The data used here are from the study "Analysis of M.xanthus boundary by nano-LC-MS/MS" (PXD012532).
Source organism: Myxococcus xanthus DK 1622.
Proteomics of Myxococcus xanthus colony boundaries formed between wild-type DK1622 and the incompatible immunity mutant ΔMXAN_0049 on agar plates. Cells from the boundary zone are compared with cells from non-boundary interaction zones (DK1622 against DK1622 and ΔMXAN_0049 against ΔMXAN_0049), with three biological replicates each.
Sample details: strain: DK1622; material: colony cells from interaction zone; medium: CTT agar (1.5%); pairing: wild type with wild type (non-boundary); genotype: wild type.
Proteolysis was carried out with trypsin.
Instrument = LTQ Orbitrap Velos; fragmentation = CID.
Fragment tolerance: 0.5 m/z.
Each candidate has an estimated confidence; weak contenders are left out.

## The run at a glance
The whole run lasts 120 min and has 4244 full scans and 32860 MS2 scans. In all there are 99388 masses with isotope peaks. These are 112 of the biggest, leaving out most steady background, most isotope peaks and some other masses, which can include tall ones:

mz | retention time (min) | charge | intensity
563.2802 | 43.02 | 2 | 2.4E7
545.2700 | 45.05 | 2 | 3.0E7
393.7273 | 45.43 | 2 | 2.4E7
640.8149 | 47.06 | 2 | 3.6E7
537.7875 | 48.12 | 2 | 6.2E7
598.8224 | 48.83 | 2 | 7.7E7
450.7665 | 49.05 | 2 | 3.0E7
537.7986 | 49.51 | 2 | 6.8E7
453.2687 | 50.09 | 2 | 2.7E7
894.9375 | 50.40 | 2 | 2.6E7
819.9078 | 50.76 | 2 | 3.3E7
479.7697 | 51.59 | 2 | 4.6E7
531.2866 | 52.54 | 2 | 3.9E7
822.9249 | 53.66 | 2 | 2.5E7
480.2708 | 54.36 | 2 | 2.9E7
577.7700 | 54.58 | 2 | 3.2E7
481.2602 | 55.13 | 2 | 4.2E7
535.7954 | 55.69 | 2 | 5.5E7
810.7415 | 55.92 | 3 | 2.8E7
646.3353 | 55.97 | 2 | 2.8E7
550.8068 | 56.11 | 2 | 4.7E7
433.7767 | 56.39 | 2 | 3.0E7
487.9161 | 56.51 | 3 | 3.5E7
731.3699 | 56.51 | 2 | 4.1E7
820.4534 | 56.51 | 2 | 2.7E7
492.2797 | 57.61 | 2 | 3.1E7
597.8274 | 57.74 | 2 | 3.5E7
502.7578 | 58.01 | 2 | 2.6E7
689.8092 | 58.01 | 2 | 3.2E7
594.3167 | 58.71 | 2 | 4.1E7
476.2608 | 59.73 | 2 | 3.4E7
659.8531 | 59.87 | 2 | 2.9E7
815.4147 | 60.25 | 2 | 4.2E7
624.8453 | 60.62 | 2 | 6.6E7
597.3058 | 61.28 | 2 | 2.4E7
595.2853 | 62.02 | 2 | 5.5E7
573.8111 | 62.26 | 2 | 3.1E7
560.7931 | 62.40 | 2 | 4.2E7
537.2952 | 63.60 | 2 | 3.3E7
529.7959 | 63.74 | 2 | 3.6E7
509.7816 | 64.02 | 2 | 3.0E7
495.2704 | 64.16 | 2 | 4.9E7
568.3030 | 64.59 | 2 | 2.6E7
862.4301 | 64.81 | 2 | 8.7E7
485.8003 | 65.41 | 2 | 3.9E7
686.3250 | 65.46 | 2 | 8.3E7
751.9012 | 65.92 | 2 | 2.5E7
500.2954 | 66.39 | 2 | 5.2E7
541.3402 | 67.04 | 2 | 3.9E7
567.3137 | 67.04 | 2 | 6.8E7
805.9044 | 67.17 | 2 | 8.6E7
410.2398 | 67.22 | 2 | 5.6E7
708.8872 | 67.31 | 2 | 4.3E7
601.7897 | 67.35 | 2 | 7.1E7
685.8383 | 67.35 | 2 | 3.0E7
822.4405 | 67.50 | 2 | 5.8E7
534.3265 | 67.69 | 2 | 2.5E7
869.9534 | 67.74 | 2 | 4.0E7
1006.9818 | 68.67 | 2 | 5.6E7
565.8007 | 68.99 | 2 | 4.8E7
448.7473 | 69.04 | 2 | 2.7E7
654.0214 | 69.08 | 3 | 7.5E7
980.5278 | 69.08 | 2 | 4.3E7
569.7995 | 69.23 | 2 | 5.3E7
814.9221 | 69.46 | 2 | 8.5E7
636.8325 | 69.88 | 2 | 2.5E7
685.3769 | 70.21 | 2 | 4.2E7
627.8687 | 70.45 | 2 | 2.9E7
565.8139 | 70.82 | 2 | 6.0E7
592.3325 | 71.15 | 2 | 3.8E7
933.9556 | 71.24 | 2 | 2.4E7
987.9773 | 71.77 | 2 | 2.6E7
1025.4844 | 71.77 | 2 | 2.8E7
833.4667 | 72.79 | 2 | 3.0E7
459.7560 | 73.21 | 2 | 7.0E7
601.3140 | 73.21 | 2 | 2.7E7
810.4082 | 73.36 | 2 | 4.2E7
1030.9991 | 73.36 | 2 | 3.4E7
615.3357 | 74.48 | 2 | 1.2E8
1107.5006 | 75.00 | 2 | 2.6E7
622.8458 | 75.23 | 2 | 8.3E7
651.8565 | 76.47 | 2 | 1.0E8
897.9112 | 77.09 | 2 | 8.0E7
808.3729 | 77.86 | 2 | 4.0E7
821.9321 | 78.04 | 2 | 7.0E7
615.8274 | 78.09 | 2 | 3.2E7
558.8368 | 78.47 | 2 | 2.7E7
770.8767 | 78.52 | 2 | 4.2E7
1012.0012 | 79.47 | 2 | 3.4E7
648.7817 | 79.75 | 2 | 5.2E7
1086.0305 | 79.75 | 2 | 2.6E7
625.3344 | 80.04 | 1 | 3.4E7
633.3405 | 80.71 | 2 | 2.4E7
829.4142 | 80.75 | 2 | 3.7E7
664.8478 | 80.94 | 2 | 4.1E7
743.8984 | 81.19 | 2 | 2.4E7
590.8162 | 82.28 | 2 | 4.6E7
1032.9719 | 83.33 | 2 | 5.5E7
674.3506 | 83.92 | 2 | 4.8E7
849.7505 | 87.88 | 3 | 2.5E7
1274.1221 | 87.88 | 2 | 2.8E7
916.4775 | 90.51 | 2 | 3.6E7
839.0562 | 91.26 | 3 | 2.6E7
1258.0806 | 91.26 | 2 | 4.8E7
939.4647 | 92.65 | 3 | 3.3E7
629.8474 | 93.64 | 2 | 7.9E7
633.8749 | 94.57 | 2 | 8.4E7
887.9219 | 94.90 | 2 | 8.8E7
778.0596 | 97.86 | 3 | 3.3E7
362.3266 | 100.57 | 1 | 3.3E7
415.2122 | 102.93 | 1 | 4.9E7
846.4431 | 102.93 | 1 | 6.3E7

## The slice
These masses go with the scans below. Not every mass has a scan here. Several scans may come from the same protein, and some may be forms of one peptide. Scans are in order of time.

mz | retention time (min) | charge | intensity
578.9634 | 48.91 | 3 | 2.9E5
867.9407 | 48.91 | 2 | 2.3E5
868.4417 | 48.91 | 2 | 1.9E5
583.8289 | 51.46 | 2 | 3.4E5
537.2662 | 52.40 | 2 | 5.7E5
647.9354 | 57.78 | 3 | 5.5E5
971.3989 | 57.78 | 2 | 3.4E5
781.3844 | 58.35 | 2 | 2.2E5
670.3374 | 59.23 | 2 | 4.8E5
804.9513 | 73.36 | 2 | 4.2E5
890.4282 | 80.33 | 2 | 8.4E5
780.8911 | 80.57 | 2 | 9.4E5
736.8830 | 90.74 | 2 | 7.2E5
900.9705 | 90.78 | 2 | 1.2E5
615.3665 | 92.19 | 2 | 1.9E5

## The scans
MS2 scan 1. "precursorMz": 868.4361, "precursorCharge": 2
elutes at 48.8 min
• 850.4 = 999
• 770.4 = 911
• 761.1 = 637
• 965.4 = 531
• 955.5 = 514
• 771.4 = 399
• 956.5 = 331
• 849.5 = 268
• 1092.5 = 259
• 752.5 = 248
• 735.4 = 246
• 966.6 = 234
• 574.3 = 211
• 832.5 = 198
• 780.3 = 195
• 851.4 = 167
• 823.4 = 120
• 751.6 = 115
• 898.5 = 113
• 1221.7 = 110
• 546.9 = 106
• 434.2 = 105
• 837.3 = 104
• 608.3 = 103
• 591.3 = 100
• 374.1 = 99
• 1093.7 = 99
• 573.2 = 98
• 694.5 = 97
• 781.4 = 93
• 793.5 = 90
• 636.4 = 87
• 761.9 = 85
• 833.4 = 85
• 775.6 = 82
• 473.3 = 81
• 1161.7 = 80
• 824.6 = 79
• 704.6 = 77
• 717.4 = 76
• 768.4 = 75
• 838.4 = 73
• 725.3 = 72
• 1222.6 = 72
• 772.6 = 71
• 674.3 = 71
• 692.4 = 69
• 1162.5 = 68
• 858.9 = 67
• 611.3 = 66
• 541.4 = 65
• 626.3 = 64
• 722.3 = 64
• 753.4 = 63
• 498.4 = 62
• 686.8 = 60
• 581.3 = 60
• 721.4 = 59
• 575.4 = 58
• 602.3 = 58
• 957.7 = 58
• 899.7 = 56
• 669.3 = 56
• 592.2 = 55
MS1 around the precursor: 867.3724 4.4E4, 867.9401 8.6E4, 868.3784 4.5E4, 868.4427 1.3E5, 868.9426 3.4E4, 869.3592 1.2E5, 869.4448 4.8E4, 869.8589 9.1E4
Likeliest peptide: VDALDEHGQPVTVQAR at M+1
How sure: 0.90
Source protein: Peptide deformylase (def, Q1D6Y1)
Fragment matches:
* 770.4 = y7
* 761.1 = y14(2+)
* 965.4 = b9
* 955.5 = y9
* 771.4 = y7 isotope
* 956.5 = y9 isotope
* 1092.5 = y10
* 966.6 = b9 isotope
* 574.3 = y5
* 780.3 = b7
* 898.5 = y8
* 1221.7 = y11
* 546.9 = y10(2+)
* 837.3 = b8
* 374.1 = y3
* 1093.7 = y10 isotope
* 781.4 = b7 isotope
* 473.3 = y4
* 725.3 = y13(2+)
* 1222.6 = y11 isotope
* 858.9 = p-H2O(2+)
* 611.3 = y11(2+)
* 581.3 = b11(2+)
* 575.4 = y5 isotope

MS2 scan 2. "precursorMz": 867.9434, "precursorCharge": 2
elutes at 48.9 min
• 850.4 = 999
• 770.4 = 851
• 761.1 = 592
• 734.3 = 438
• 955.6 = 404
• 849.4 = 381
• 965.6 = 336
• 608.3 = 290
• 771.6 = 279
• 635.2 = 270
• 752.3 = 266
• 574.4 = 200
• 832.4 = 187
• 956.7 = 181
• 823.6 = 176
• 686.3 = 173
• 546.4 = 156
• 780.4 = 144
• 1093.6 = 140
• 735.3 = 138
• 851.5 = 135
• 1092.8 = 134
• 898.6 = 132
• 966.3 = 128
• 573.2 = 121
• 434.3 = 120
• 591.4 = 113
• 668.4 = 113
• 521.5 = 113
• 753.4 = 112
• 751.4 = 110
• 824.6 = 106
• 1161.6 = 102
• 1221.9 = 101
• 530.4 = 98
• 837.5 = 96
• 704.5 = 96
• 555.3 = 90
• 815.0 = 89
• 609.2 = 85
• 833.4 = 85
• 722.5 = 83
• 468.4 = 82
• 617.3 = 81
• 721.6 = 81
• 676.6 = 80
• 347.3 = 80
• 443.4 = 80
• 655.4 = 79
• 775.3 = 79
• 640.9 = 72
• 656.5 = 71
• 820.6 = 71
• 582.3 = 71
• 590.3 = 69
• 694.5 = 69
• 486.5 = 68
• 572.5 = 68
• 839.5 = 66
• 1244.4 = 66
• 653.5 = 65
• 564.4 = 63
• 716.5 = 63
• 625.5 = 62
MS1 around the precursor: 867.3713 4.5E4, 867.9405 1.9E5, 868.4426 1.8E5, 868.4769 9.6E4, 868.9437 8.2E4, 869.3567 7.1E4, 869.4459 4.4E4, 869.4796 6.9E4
Likeliest peptide: VDALDEHGQPVTVQAR
How sure: 0.99
Source protein: Peptide deformylase (def, Q1D6Y1)
Fragment matches:
* 770.4 = y7
* 761.1 = y14(2+)
* 955.6 = y9
* 965.6 = b9
* 771.6 = y7 isotope
* 574.4 = y5
* 956.7 = y9 isotope
* 780.4 = b7
* 1092.8 = y10
* 898.6 = y8
* 1161.6 = b11
* 1221.9 = y11
* 837.5 = b8
* 655.4 = y6-H2O
* 486.5 = a5
* 716.5 = y13-H2O(2+)
* 625.5 = b6-H2O

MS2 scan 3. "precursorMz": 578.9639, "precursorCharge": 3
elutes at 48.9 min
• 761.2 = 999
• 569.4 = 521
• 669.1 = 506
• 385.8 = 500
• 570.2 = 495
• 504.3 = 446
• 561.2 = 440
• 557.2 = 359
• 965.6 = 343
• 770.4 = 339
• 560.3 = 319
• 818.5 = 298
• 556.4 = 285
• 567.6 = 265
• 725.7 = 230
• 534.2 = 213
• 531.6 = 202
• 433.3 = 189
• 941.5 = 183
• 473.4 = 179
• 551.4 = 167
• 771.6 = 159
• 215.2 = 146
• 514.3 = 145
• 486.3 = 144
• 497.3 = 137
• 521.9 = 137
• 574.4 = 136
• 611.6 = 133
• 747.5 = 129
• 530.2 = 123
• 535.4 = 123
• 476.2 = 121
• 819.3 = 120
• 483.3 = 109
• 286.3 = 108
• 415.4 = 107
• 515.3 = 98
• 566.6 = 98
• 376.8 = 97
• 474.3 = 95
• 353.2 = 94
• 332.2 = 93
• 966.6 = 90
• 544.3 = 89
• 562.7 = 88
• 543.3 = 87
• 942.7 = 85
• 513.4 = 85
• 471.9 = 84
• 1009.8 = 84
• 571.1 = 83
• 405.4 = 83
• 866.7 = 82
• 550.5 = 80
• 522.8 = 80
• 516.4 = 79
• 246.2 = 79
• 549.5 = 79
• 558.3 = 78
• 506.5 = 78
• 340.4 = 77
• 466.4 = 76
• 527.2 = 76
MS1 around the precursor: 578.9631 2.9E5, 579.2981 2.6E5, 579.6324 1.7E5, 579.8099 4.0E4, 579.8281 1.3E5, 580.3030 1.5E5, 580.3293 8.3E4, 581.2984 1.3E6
Same neutral mass as scan 2, at another charge and at about the same time. Recurring here: scan 2's b9, y5, y7 and y14(2+).
Likeliest peptide: VDALDEHGQPVTVQAR
How sure: 0.99
Source protein: Peptide deformylase (def, Q1D6Y1)
Fragment matches:
* 761.2 = y14(2+)
* 669.1 = y12(2+)
* 385.8 = y7(2+)
* 965.6 = b9
* 770.4 = y7
* 818.5 = y15(2+)
* 556.4 = y5-H2O
* 725.7 = y13(2+)
* 473.4 = y4
* 215.2 = b2
* 514.3 = b5
* 486.3 = a5
* 574.4 = y5
* 611.6 = y11(2+)
* 483.3 = b9(2+)
* 286.3 = b3
* 966.6 = b9 isotope
* 246.2 = y2

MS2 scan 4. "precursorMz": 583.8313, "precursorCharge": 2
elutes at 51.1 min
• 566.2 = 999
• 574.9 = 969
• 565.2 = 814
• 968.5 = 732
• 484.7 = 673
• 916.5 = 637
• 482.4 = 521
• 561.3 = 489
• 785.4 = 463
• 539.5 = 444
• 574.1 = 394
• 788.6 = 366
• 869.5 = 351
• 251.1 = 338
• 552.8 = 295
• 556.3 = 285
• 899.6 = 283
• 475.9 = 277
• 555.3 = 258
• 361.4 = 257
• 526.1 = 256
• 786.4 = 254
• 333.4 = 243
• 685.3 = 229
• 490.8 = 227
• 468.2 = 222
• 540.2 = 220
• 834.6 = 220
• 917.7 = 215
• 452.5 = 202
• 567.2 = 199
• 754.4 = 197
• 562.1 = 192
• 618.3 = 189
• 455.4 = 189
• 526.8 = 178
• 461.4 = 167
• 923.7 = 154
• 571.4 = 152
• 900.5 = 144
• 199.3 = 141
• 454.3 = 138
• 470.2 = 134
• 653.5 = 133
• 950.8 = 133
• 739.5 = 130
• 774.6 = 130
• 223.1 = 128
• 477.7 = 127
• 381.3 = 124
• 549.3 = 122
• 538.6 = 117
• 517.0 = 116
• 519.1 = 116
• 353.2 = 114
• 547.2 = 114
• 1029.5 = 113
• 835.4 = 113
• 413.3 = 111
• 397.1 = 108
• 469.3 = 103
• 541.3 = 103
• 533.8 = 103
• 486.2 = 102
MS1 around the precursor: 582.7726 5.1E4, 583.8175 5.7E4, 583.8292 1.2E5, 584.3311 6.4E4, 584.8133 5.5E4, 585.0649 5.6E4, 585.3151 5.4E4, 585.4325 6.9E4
Likeliest peptide: VVVDTNGPPLR
How sure: 0.99
Source protein: 6-phosphofructokinase (pfkB, Q1D9T1)
Fragment matches:
* 574.9 = p-H2O(2+)
* 968.5 = y9
* 484.7 = y9(2+)
* 482.4 = y4
* 539.5 = y5
* 869.5 = y8
* 685.3 = b7
* 754.4 = y7
* 199.3 = b2
* 653.5 = y6
* 413.3 = b4

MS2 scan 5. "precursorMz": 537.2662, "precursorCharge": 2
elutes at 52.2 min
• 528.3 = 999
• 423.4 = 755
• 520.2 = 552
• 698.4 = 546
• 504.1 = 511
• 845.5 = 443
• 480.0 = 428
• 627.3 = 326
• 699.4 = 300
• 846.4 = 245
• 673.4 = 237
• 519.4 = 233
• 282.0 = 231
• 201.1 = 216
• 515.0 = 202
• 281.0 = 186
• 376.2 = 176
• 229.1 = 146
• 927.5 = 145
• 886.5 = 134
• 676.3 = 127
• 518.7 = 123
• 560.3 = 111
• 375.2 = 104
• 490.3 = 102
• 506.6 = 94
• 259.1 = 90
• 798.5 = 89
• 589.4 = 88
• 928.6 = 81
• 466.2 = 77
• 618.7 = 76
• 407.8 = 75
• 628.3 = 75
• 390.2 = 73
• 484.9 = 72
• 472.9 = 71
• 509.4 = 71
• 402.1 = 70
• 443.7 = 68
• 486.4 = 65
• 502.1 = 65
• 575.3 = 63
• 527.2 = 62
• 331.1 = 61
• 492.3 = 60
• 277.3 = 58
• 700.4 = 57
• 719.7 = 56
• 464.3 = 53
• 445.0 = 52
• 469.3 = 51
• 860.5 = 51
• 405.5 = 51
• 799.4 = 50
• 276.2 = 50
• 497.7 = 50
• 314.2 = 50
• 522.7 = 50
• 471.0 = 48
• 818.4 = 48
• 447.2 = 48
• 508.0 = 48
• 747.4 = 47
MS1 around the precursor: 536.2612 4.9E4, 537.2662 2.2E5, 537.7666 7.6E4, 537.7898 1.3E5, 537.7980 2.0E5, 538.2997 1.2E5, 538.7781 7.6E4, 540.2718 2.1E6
Likeliest peptide: DLFAHDVEK
How sure: 0.99
Source protein: Ribonuclease, Rne/Rng family (MXAN_5640, Q1D0P4)
Fragment matches:
* 528.3 = p-H2O(2+)
* 423.4 = y7(2+)
* 698.4 = y6
* 845.5 = y7
* 480.0 = y8(2+)
* 627.3 = y5
* 846.4 = y7 isotope
* 201.1 = a2
* 376.2 = b3
* 229.1 = b2
* 927.5 = b8
* 375.2 = y3
* 490.3 = y4
* 259.1 = y2-NH3
* 798.5 = b7
* 928.6 = b8 isotope
* 628.3 = y5 isotope
* 799.4 = b7 isotope
* 276.2 = y2
* 314.2 = y5(2+)
* 447.2 = b4

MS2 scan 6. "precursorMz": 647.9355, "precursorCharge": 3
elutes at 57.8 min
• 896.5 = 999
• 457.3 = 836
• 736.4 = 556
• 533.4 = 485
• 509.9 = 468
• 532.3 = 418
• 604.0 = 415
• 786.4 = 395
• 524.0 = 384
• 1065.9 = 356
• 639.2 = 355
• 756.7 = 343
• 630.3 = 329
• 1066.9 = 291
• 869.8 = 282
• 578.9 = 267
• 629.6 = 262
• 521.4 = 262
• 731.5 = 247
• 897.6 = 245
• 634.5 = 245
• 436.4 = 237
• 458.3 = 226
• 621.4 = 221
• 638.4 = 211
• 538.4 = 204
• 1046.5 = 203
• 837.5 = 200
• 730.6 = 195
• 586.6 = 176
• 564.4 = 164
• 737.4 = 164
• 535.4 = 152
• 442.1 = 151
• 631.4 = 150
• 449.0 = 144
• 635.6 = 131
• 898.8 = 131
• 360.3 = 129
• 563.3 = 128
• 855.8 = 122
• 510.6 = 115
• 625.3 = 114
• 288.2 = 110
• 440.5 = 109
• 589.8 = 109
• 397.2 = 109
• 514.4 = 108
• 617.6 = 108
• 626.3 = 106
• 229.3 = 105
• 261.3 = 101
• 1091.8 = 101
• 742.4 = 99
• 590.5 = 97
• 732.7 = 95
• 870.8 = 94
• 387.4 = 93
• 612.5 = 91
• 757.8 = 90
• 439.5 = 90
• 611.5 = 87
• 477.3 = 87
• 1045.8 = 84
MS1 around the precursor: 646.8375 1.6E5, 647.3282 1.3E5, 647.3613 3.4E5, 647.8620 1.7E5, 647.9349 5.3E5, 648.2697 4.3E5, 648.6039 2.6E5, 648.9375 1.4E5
Likeliest peptide: MLHEDC(cam)PYC(cam)DGNGFVK
How sure: 0.99
Source protein: Ribonuclease, Rne/Rng family (MXAN_5640, Q1D0P4)
Fragment matches:
* 896.5 = y8
* 736.4 = y7
* 604.0 = b9(2+)
* 786.4 = b6
* 524.0 = b8(2+)
* 578.9 = y10(2+)
* 897.6 = y8 isotope
* 621.4 = y6
* 1046.5 = b8
* 564.4 = y5
* 737.4 = y7 isotope
* 449.0 = y8(2+)

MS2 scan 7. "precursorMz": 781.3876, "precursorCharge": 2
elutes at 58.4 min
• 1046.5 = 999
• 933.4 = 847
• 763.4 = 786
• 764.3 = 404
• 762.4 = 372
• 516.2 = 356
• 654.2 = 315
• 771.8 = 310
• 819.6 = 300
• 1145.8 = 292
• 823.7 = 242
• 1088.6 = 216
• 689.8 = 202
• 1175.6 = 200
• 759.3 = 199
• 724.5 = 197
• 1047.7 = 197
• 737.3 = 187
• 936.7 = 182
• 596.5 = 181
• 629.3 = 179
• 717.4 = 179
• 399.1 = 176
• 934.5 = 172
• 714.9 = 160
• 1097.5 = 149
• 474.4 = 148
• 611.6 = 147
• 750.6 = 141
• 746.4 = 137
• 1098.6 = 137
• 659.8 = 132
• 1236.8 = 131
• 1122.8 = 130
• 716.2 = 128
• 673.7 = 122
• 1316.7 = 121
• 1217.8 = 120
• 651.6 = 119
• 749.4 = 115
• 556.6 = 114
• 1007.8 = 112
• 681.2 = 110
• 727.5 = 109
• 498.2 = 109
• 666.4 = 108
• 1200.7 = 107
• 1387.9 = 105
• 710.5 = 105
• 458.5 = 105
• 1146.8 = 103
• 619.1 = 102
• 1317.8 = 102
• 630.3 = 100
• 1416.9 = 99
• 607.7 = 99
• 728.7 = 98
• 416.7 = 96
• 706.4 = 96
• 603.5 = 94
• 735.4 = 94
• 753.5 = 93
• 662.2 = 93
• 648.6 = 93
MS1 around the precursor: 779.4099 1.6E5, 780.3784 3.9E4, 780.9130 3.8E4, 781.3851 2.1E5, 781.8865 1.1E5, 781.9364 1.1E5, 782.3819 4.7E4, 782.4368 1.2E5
Likeliest peptide: DSTLVINC(cam)NAEVAR
How sure: 0.99
Source protein: Ribonuclease, Rne/Rng family (MXAN_5640, Q1D0P4)
Fragment matches:
* 1046.5 = y9
* 933.4 = y8
* 516.2 = b5
* 819.6 = y7
* 1145.8 = y10
* 1088.6 = b10
* 1047.7 = y9 isotope
* 629.3 = b6
* 399.1 = b4-H2O
* 934.5 = y8 isotope
* 474.4 = y4
* 1316.7 = b12
* 498.2 = b5-H2O
* 1146.8 = y10 isotope
* 1317.8 = b12 isotope

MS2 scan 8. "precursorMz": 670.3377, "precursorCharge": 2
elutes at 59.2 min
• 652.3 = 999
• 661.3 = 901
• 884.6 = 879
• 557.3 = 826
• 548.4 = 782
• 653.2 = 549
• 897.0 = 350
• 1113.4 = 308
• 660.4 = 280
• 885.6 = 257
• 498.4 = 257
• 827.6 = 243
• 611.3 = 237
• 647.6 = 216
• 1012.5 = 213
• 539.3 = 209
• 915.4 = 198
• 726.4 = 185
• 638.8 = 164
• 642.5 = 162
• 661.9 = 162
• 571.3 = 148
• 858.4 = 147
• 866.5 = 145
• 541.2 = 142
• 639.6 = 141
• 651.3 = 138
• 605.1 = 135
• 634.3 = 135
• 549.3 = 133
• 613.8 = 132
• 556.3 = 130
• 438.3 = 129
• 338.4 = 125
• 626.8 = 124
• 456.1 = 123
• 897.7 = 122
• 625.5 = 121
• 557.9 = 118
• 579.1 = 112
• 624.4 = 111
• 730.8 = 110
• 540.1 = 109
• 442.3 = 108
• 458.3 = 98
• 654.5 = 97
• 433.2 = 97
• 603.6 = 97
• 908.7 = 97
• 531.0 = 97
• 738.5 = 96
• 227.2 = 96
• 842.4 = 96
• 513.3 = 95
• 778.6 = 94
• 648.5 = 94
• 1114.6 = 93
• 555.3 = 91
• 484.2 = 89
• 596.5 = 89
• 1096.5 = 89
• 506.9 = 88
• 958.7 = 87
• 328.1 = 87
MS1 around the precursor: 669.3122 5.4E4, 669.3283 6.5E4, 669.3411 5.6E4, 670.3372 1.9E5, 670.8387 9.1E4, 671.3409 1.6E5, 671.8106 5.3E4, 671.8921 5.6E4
Likeliest peptide: LLTQGTDLC(cam)YR
How sure: 0.99
Source protein: 6-phosphofructokinase (pfkB, Q1D9T1)
Fragment matches:
* 661.3 = p-H2O(2+)
* 884.6 = y7
* 557.3 = y9(2+)
* 548.4 = y9-H2O(2+)
* 1113.4 = y9
* 885.6 = y7 isotope
* 498.4 = y3
* 827.6 = y6
* 611.3 = y4
* 1012.5 = y8
* 726.4 = y5
* 438.3 = b4-H2O
* 338.4 = y2
* 227.2 = b2
* 842.4 = b8
* 513.3 = b5
* 1114.6 = y9 isotope
* 1096.5 = y9-NH3
* 506.9 = y8(2+)
* 328.1 = b3

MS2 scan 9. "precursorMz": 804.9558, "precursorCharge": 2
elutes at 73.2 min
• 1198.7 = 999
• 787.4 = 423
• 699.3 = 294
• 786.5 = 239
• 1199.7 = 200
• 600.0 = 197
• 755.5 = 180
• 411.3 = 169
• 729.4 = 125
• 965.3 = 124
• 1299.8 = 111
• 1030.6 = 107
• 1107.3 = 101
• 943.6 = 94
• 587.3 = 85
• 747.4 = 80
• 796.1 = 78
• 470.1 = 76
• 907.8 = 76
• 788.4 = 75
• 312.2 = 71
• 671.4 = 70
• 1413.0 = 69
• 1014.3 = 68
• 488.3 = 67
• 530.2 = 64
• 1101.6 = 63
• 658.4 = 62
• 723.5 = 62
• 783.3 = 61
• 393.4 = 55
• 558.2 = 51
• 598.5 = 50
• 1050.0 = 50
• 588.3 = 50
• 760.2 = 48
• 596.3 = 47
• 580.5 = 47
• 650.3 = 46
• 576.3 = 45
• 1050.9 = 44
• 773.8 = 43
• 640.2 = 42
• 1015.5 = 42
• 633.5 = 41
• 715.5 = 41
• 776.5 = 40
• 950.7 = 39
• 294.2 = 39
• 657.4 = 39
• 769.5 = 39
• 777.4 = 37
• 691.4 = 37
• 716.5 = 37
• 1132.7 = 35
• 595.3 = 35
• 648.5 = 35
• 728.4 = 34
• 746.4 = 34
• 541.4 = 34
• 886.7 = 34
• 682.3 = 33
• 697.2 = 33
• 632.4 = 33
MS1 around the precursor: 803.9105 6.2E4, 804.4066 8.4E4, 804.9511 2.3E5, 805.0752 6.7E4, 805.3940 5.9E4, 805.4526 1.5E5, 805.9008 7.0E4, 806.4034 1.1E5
Likeliest peptide: VPLTPASGVAQAVEAAK
How sure: 0.99
Source protein: Methylmalonate-semialdehyde dehydrogenase (mmsA, Q1DG19)
Fragment matches:
* 1198.7 = y13
* 787.4 = y8
* 699.3 = y7-NH3
* 1199.7 = y13 isotope
* 600.0 = y13(2+)
* 755.5 = y16(2+)
* 411.3 = b4
* 1299.8 = y14
* 1030.6 = y11
* 943.6 = y10
* 796.1 = p-H2O(2+)
* 788.4 = y8 isotope
* 1413.0 = y15
* 1101.6 = y12
* 723.5 = b8
* 393.4 = b4-H2O
* 769.5 = y8-H2O
* 716.5 = y7
* 648.5 = b7-H2O
* 886.7 = y9

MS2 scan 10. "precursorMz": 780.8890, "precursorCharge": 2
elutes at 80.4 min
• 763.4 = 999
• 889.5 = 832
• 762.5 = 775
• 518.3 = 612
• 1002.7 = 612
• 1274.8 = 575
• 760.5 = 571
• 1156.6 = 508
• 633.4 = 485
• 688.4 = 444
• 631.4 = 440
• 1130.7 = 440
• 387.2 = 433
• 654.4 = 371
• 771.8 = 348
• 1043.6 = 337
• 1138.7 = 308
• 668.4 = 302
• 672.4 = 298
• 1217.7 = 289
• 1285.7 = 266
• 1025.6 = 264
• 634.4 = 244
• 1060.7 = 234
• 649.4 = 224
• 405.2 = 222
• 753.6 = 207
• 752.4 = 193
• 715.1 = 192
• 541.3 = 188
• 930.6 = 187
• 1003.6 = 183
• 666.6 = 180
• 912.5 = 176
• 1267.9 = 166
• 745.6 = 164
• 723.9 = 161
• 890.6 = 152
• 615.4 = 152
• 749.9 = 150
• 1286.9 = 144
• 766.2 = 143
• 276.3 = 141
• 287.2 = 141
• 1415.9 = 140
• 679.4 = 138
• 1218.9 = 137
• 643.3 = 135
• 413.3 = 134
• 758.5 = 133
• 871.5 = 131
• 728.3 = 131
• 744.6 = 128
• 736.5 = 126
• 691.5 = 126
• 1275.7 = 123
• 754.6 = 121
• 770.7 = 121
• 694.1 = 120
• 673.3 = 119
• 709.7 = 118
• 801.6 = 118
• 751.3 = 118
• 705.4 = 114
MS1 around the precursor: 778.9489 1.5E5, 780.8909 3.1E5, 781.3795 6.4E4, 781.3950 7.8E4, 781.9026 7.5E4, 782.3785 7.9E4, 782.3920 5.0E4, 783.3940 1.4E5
Likeliest peptide: GGATGSQLEELLEEK
How sure: 0.99
Source protein: 6-phosphofructokinase (pfkB, Q1D9T1)
Fragment matches:
* 889.5 = y7
* 518.3 = y4
* 1002.7 = y8
* 1274.8 = y11
* 760.5 = y6
* 1156.6 = b12
* 688.4 = y12(2+)
* 631.4 = y5
* 1130.7 = y9
* 387.2 = y3-H2O
* 654.4 = b8-H2O
* 771.8 = p-H2O(2+)
* 1043.6 = b11
* 1138.7 = b12-H2O
* 672.4 = b8
* 1217.7 = y10
* 1285.7 = b13
* 1025.6 = b11-H2O
* 405.2 = y3
* 752.4 = y14(2+)
* 541.3 = b7-H2O
* 930.6 = b10
* 1003.6 = y8 isotope
* 912.5 = b10-H2O
* 723.9 = y13(2+)
* 890.6 = y7 isotope
* 1286.9 = b13 isotope
* 276.3 = y2
* 287.2 = b4
* 1218.9 = y10 isotope
* 413.3 = b6-H2O
* 1275.7 = y11 isotope
* 673.3 = b8 isotope
* 801.6 = b9

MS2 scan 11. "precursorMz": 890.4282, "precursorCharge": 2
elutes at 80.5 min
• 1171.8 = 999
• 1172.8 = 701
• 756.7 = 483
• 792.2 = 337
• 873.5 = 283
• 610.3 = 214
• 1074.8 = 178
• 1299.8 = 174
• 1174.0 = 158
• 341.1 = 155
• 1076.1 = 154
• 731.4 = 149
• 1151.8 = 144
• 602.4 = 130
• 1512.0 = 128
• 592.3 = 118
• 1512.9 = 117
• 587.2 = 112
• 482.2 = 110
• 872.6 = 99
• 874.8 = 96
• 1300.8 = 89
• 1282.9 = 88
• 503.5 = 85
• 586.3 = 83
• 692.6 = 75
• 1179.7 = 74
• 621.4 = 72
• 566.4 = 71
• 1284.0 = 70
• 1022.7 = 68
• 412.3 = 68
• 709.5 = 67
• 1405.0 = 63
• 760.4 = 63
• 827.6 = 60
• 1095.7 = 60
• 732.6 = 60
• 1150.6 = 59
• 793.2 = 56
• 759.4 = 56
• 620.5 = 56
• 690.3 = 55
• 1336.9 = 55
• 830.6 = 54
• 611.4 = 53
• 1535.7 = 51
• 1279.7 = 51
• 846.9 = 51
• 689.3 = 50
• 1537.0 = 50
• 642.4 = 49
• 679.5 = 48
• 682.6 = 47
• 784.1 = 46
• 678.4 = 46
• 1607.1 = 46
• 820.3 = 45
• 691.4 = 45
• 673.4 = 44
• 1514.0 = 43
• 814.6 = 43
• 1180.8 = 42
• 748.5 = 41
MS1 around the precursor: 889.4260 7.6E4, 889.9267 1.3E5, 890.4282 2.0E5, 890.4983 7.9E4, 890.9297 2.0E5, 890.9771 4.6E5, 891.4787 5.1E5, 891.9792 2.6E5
Likeliest peptide: DLSGASVEDFATQAAAAR
How sure: 0.90
Source protein: 6-phosphofructokinase (pfkB, Q1D9T1)
Fragment matches:
* 731.4 = a8
* 602.4 = a7
* 587.2 = y6
* 1150.6 = y11

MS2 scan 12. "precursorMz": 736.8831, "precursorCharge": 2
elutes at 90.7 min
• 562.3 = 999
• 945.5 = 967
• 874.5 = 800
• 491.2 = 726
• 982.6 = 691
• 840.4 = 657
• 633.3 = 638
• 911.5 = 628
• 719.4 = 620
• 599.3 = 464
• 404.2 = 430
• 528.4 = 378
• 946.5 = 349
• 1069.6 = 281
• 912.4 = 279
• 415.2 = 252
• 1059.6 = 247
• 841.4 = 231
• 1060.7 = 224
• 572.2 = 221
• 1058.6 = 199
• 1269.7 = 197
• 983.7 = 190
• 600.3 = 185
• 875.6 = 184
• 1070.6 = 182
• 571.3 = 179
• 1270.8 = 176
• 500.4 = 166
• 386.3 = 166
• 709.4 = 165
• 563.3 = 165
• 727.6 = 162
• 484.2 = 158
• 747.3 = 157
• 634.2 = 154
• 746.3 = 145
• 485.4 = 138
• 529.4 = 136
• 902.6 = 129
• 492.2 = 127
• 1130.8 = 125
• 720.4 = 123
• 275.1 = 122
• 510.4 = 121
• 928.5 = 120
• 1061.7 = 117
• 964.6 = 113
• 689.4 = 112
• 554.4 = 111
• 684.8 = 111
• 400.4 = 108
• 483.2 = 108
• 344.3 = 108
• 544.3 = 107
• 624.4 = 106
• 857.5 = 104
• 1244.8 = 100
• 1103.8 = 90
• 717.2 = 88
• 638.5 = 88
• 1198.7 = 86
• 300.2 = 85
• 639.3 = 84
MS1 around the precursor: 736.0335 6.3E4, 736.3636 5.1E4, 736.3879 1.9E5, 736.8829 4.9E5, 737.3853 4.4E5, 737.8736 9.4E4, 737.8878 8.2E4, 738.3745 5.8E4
Likeliest peptide: DLDALAQLAASEAGK
How sure: 0.99
Source protein: Methylmalonate-semialdehyde dehydrogenase (mmsA, Q1DG19)
Fragment matches:
* 562.3 = y6
* 945.5 = y10
* 874.5 = y9
* 491.2 = y5
* 982.6 = b10
* 840.4 = b8
* 633.3 = y7
* 911.5 = b9
* 599.3 = b6
* 404.2 = y4
* 528.4 = b5
* 946.5 = y10 isotope
* 1069.6 = b11
* 912.4 = b9 isotope
* 415.2 = b4
* 841.4 = b8 isotope
* 1058.6 = y11
* 1269.7 = b13
* 983.7 = b10 isotope
* 600.3 = b6 isotope
* 875.6 = y9 isotope
* 1070.6 = b11 isotope
* 571.3 = a6
* 1270.8 = b13 isotope
* 500.4 = a5
* 386.3 = y4-H2O
* 709.4 = b7-H2O
* 563.3 = y6 isotope
* 634.2 = y7 isotope
* 529.4 = b5 isotope
* 492.2 = y5 isotope
* 275.1 = y3
* 510.4 = b5-H2O
* 928.5 = y10-NH3
* 964.6 = b10-H2O
* 344.3 = b3
* 544.3 = y6-H2O
* 857.5 = y9-NH3
* 1244.8 = y13
* 1198.7 = b12

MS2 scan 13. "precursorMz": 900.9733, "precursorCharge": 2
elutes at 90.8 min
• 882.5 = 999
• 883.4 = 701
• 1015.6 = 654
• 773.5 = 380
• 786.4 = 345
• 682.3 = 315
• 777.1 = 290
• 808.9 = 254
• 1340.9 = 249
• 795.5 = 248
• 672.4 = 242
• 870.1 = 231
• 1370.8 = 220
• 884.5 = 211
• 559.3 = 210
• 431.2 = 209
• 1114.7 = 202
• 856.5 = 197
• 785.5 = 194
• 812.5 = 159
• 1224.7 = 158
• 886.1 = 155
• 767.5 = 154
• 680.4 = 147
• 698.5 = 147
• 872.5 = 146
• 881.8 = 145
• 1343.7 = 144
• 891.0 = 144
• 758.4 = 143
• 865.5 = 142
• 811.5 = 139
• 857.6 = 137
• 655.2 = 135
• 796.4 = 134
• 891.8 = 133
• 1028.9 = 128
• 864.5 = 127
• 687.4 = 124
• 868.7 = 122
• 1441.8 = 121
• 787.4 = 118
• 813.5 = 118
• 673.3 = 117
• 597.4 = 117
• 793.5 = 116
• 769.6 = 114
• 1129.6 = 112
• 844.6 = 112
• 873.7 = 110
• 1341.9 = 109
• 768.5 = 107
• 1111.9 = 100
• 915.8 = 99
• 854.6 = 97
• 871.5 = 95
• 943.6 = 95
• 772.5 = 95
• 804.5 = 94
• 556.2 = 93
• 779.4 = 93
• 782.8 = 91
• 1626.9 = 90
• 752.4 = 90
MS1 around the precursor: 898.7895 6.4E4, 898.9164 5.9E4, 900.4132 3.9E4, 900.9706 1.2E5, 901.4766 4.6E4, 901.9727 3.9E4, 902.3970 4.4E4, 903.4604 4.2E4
Likeliest peptide: LSEEDLVLETLQAGQR
How sure: 0.99
Source protein: Lipoprotein (MXAN_4814, Q1D2Z8)
Fragment matches:
* 1015.6 = y9
* 773.5 = y7
* 786.4 = b7
* 672.4 = y6
* 1370.8 = b12
* 559.3 = y5
* 431.2 = y4 or a4
* 1114.7 = y10
* 1224.7 = b11-H2O
* 758.4 = a7
* 687.4 = b6
* 1441.8 = b13
* 787.4 = b7 isotope
* 673.3 = y6 isotope
* 1129.6 = b10
* 844.6 = y15(2+)
* 871.5 = a8
* 556.2 = b5-H2O
* 1626.9 = b15

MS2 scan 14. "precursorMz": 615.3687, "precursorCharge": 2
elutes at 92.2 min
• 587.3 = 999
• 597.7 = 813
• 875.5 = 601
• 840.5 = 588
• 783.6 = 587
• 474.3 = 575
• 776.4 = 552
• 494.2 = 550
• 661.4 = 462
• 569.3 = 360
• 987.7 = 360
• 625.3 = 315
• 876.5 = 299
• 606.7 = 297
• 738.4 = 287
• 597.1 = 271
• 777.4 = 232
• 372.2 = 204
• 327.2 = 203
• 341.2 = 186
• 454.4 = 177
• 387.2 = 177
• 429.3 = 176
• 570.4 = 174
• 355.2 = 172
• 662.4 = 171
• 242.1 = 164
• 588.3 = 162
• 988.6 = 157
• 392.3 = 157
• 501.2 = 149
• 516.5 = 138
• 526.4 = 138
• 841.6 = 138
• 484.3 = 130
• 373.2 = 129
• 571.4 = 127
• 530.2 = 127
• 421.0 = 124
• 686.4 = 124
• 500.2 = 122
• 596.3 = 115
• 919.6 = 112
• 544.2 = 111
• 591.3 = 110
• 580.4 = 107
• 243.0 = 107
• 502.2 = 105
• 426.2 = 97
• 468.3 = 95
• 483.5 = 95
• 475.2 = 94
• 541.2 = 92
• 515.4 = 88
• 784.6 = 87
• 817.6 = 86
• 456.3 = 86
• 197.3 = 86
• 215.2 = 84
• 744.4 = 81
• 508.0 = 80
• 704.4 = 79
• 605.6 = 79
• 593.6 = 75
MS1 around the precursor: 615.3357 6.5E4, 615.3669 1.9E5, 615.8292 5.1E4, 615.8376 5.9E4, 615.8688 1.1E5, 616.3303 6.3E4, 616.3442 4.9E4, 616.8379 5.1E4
Likeliest peptide: ELFGPVLSIVR
How sure: 0.99
Source protein: Methylmalonate-semialdehyde dehydrogenase (mmsA, Q1DG19)
Fragment matches:
* 587.3 = y5
* 840.5 = y8
* 783.6 = y7
* 474.3 = y4
* 494.2 = y9(2+)
* 987.7 = y9
* 625.3 = b6-H2O
* 738.4 = b7-H2O
* 372.2 = b3-H2O
* 387.2 = y3
* 429.3 = b4-H2O
* 588.3 = y5 isotope
* 988.6 = y9 isotope
* 392.3 = y7(2+)
* 841.6 = y8 isotope
* 421.0 = y8(2+)
* 686.4 = y6
* 544.2 = b5
* 475.2 = y4 isotope
* 784.6 = y7 isotope
* 456.3 = y4-H2O
* 215.2 = a2

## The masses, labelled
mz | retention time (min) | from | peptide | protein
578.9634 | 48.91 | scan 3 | VDALDEHGQPVTVQAR | def
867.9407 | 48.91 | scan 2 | VDALDEHGQPVTVQAR | def
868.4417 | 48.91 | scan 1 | VDALDEHGQPVTVQAR at M+1 | def
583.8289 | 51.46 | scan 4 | VVVDTNGPPLR | pfkB
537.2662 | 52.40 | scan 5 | DLFAHDVEK | Ribonuclease, Rne/Rng family (Q1D0P4)
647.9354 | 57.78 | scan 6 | MLHEDC(cam)PYC(cam)DGNGFVK | Ribonuclease, Rne/Rng family (Q1D0P4)
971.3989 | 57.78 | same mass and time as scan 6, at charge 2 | MLHEDC(cam)PYC(cam)DGNGFVK | Ribonuclease, Rne/Rng family (Q1D0P4)
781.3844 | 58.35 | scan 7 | DSTLVINC(cam)NAEVAR | Ribonuclease, Rne/Rng family (Q1D0P4)
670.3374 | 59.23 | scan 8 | LLTQGTDLC(cam)YR | pfkB
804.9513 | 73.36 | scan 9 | VPLTPASGVAQAVEAAK | mmsA
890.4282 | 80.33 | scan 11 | DLSGASVEDFATQAAAAR | pfkB
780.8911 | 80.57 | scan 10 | GGATGSQLEELLEEK | pfkB
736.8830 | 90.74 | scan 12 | DLDALAQLAASEAGK | mmsA
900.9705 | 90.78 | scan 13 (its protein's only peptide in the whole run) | LSEEDLVLETLQAGQR | Lipoprotein (Q1D2Z8) (rests on one peptide)
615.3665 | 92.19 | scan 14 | ELFGPVLSIVR | mmsA

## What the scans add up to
- Scans 4, 8, 10 and 11: 4 peptides of 6-phosphofructokinase (pfkB, Q1D9T1). These scans cover residues 62-76, 164-174, 193-210 and 287-297 of its 315 residues.
- Scans 5, 6 and 7: 3 peptides of Ribonuclease, Rne/Rng family (MXAN_5640, Q1D0P4). These scans cover residues 488-496, 666-681 and 703-716 of its 936 residues.
- Scans 9, 12 and 14: 3 peptides of Methylmalonate-semialdehyde dehydrogenase (mmsA, Q1DG19). These scans cover residues 44-60, 88-102 and 385-395 of its 494 residues.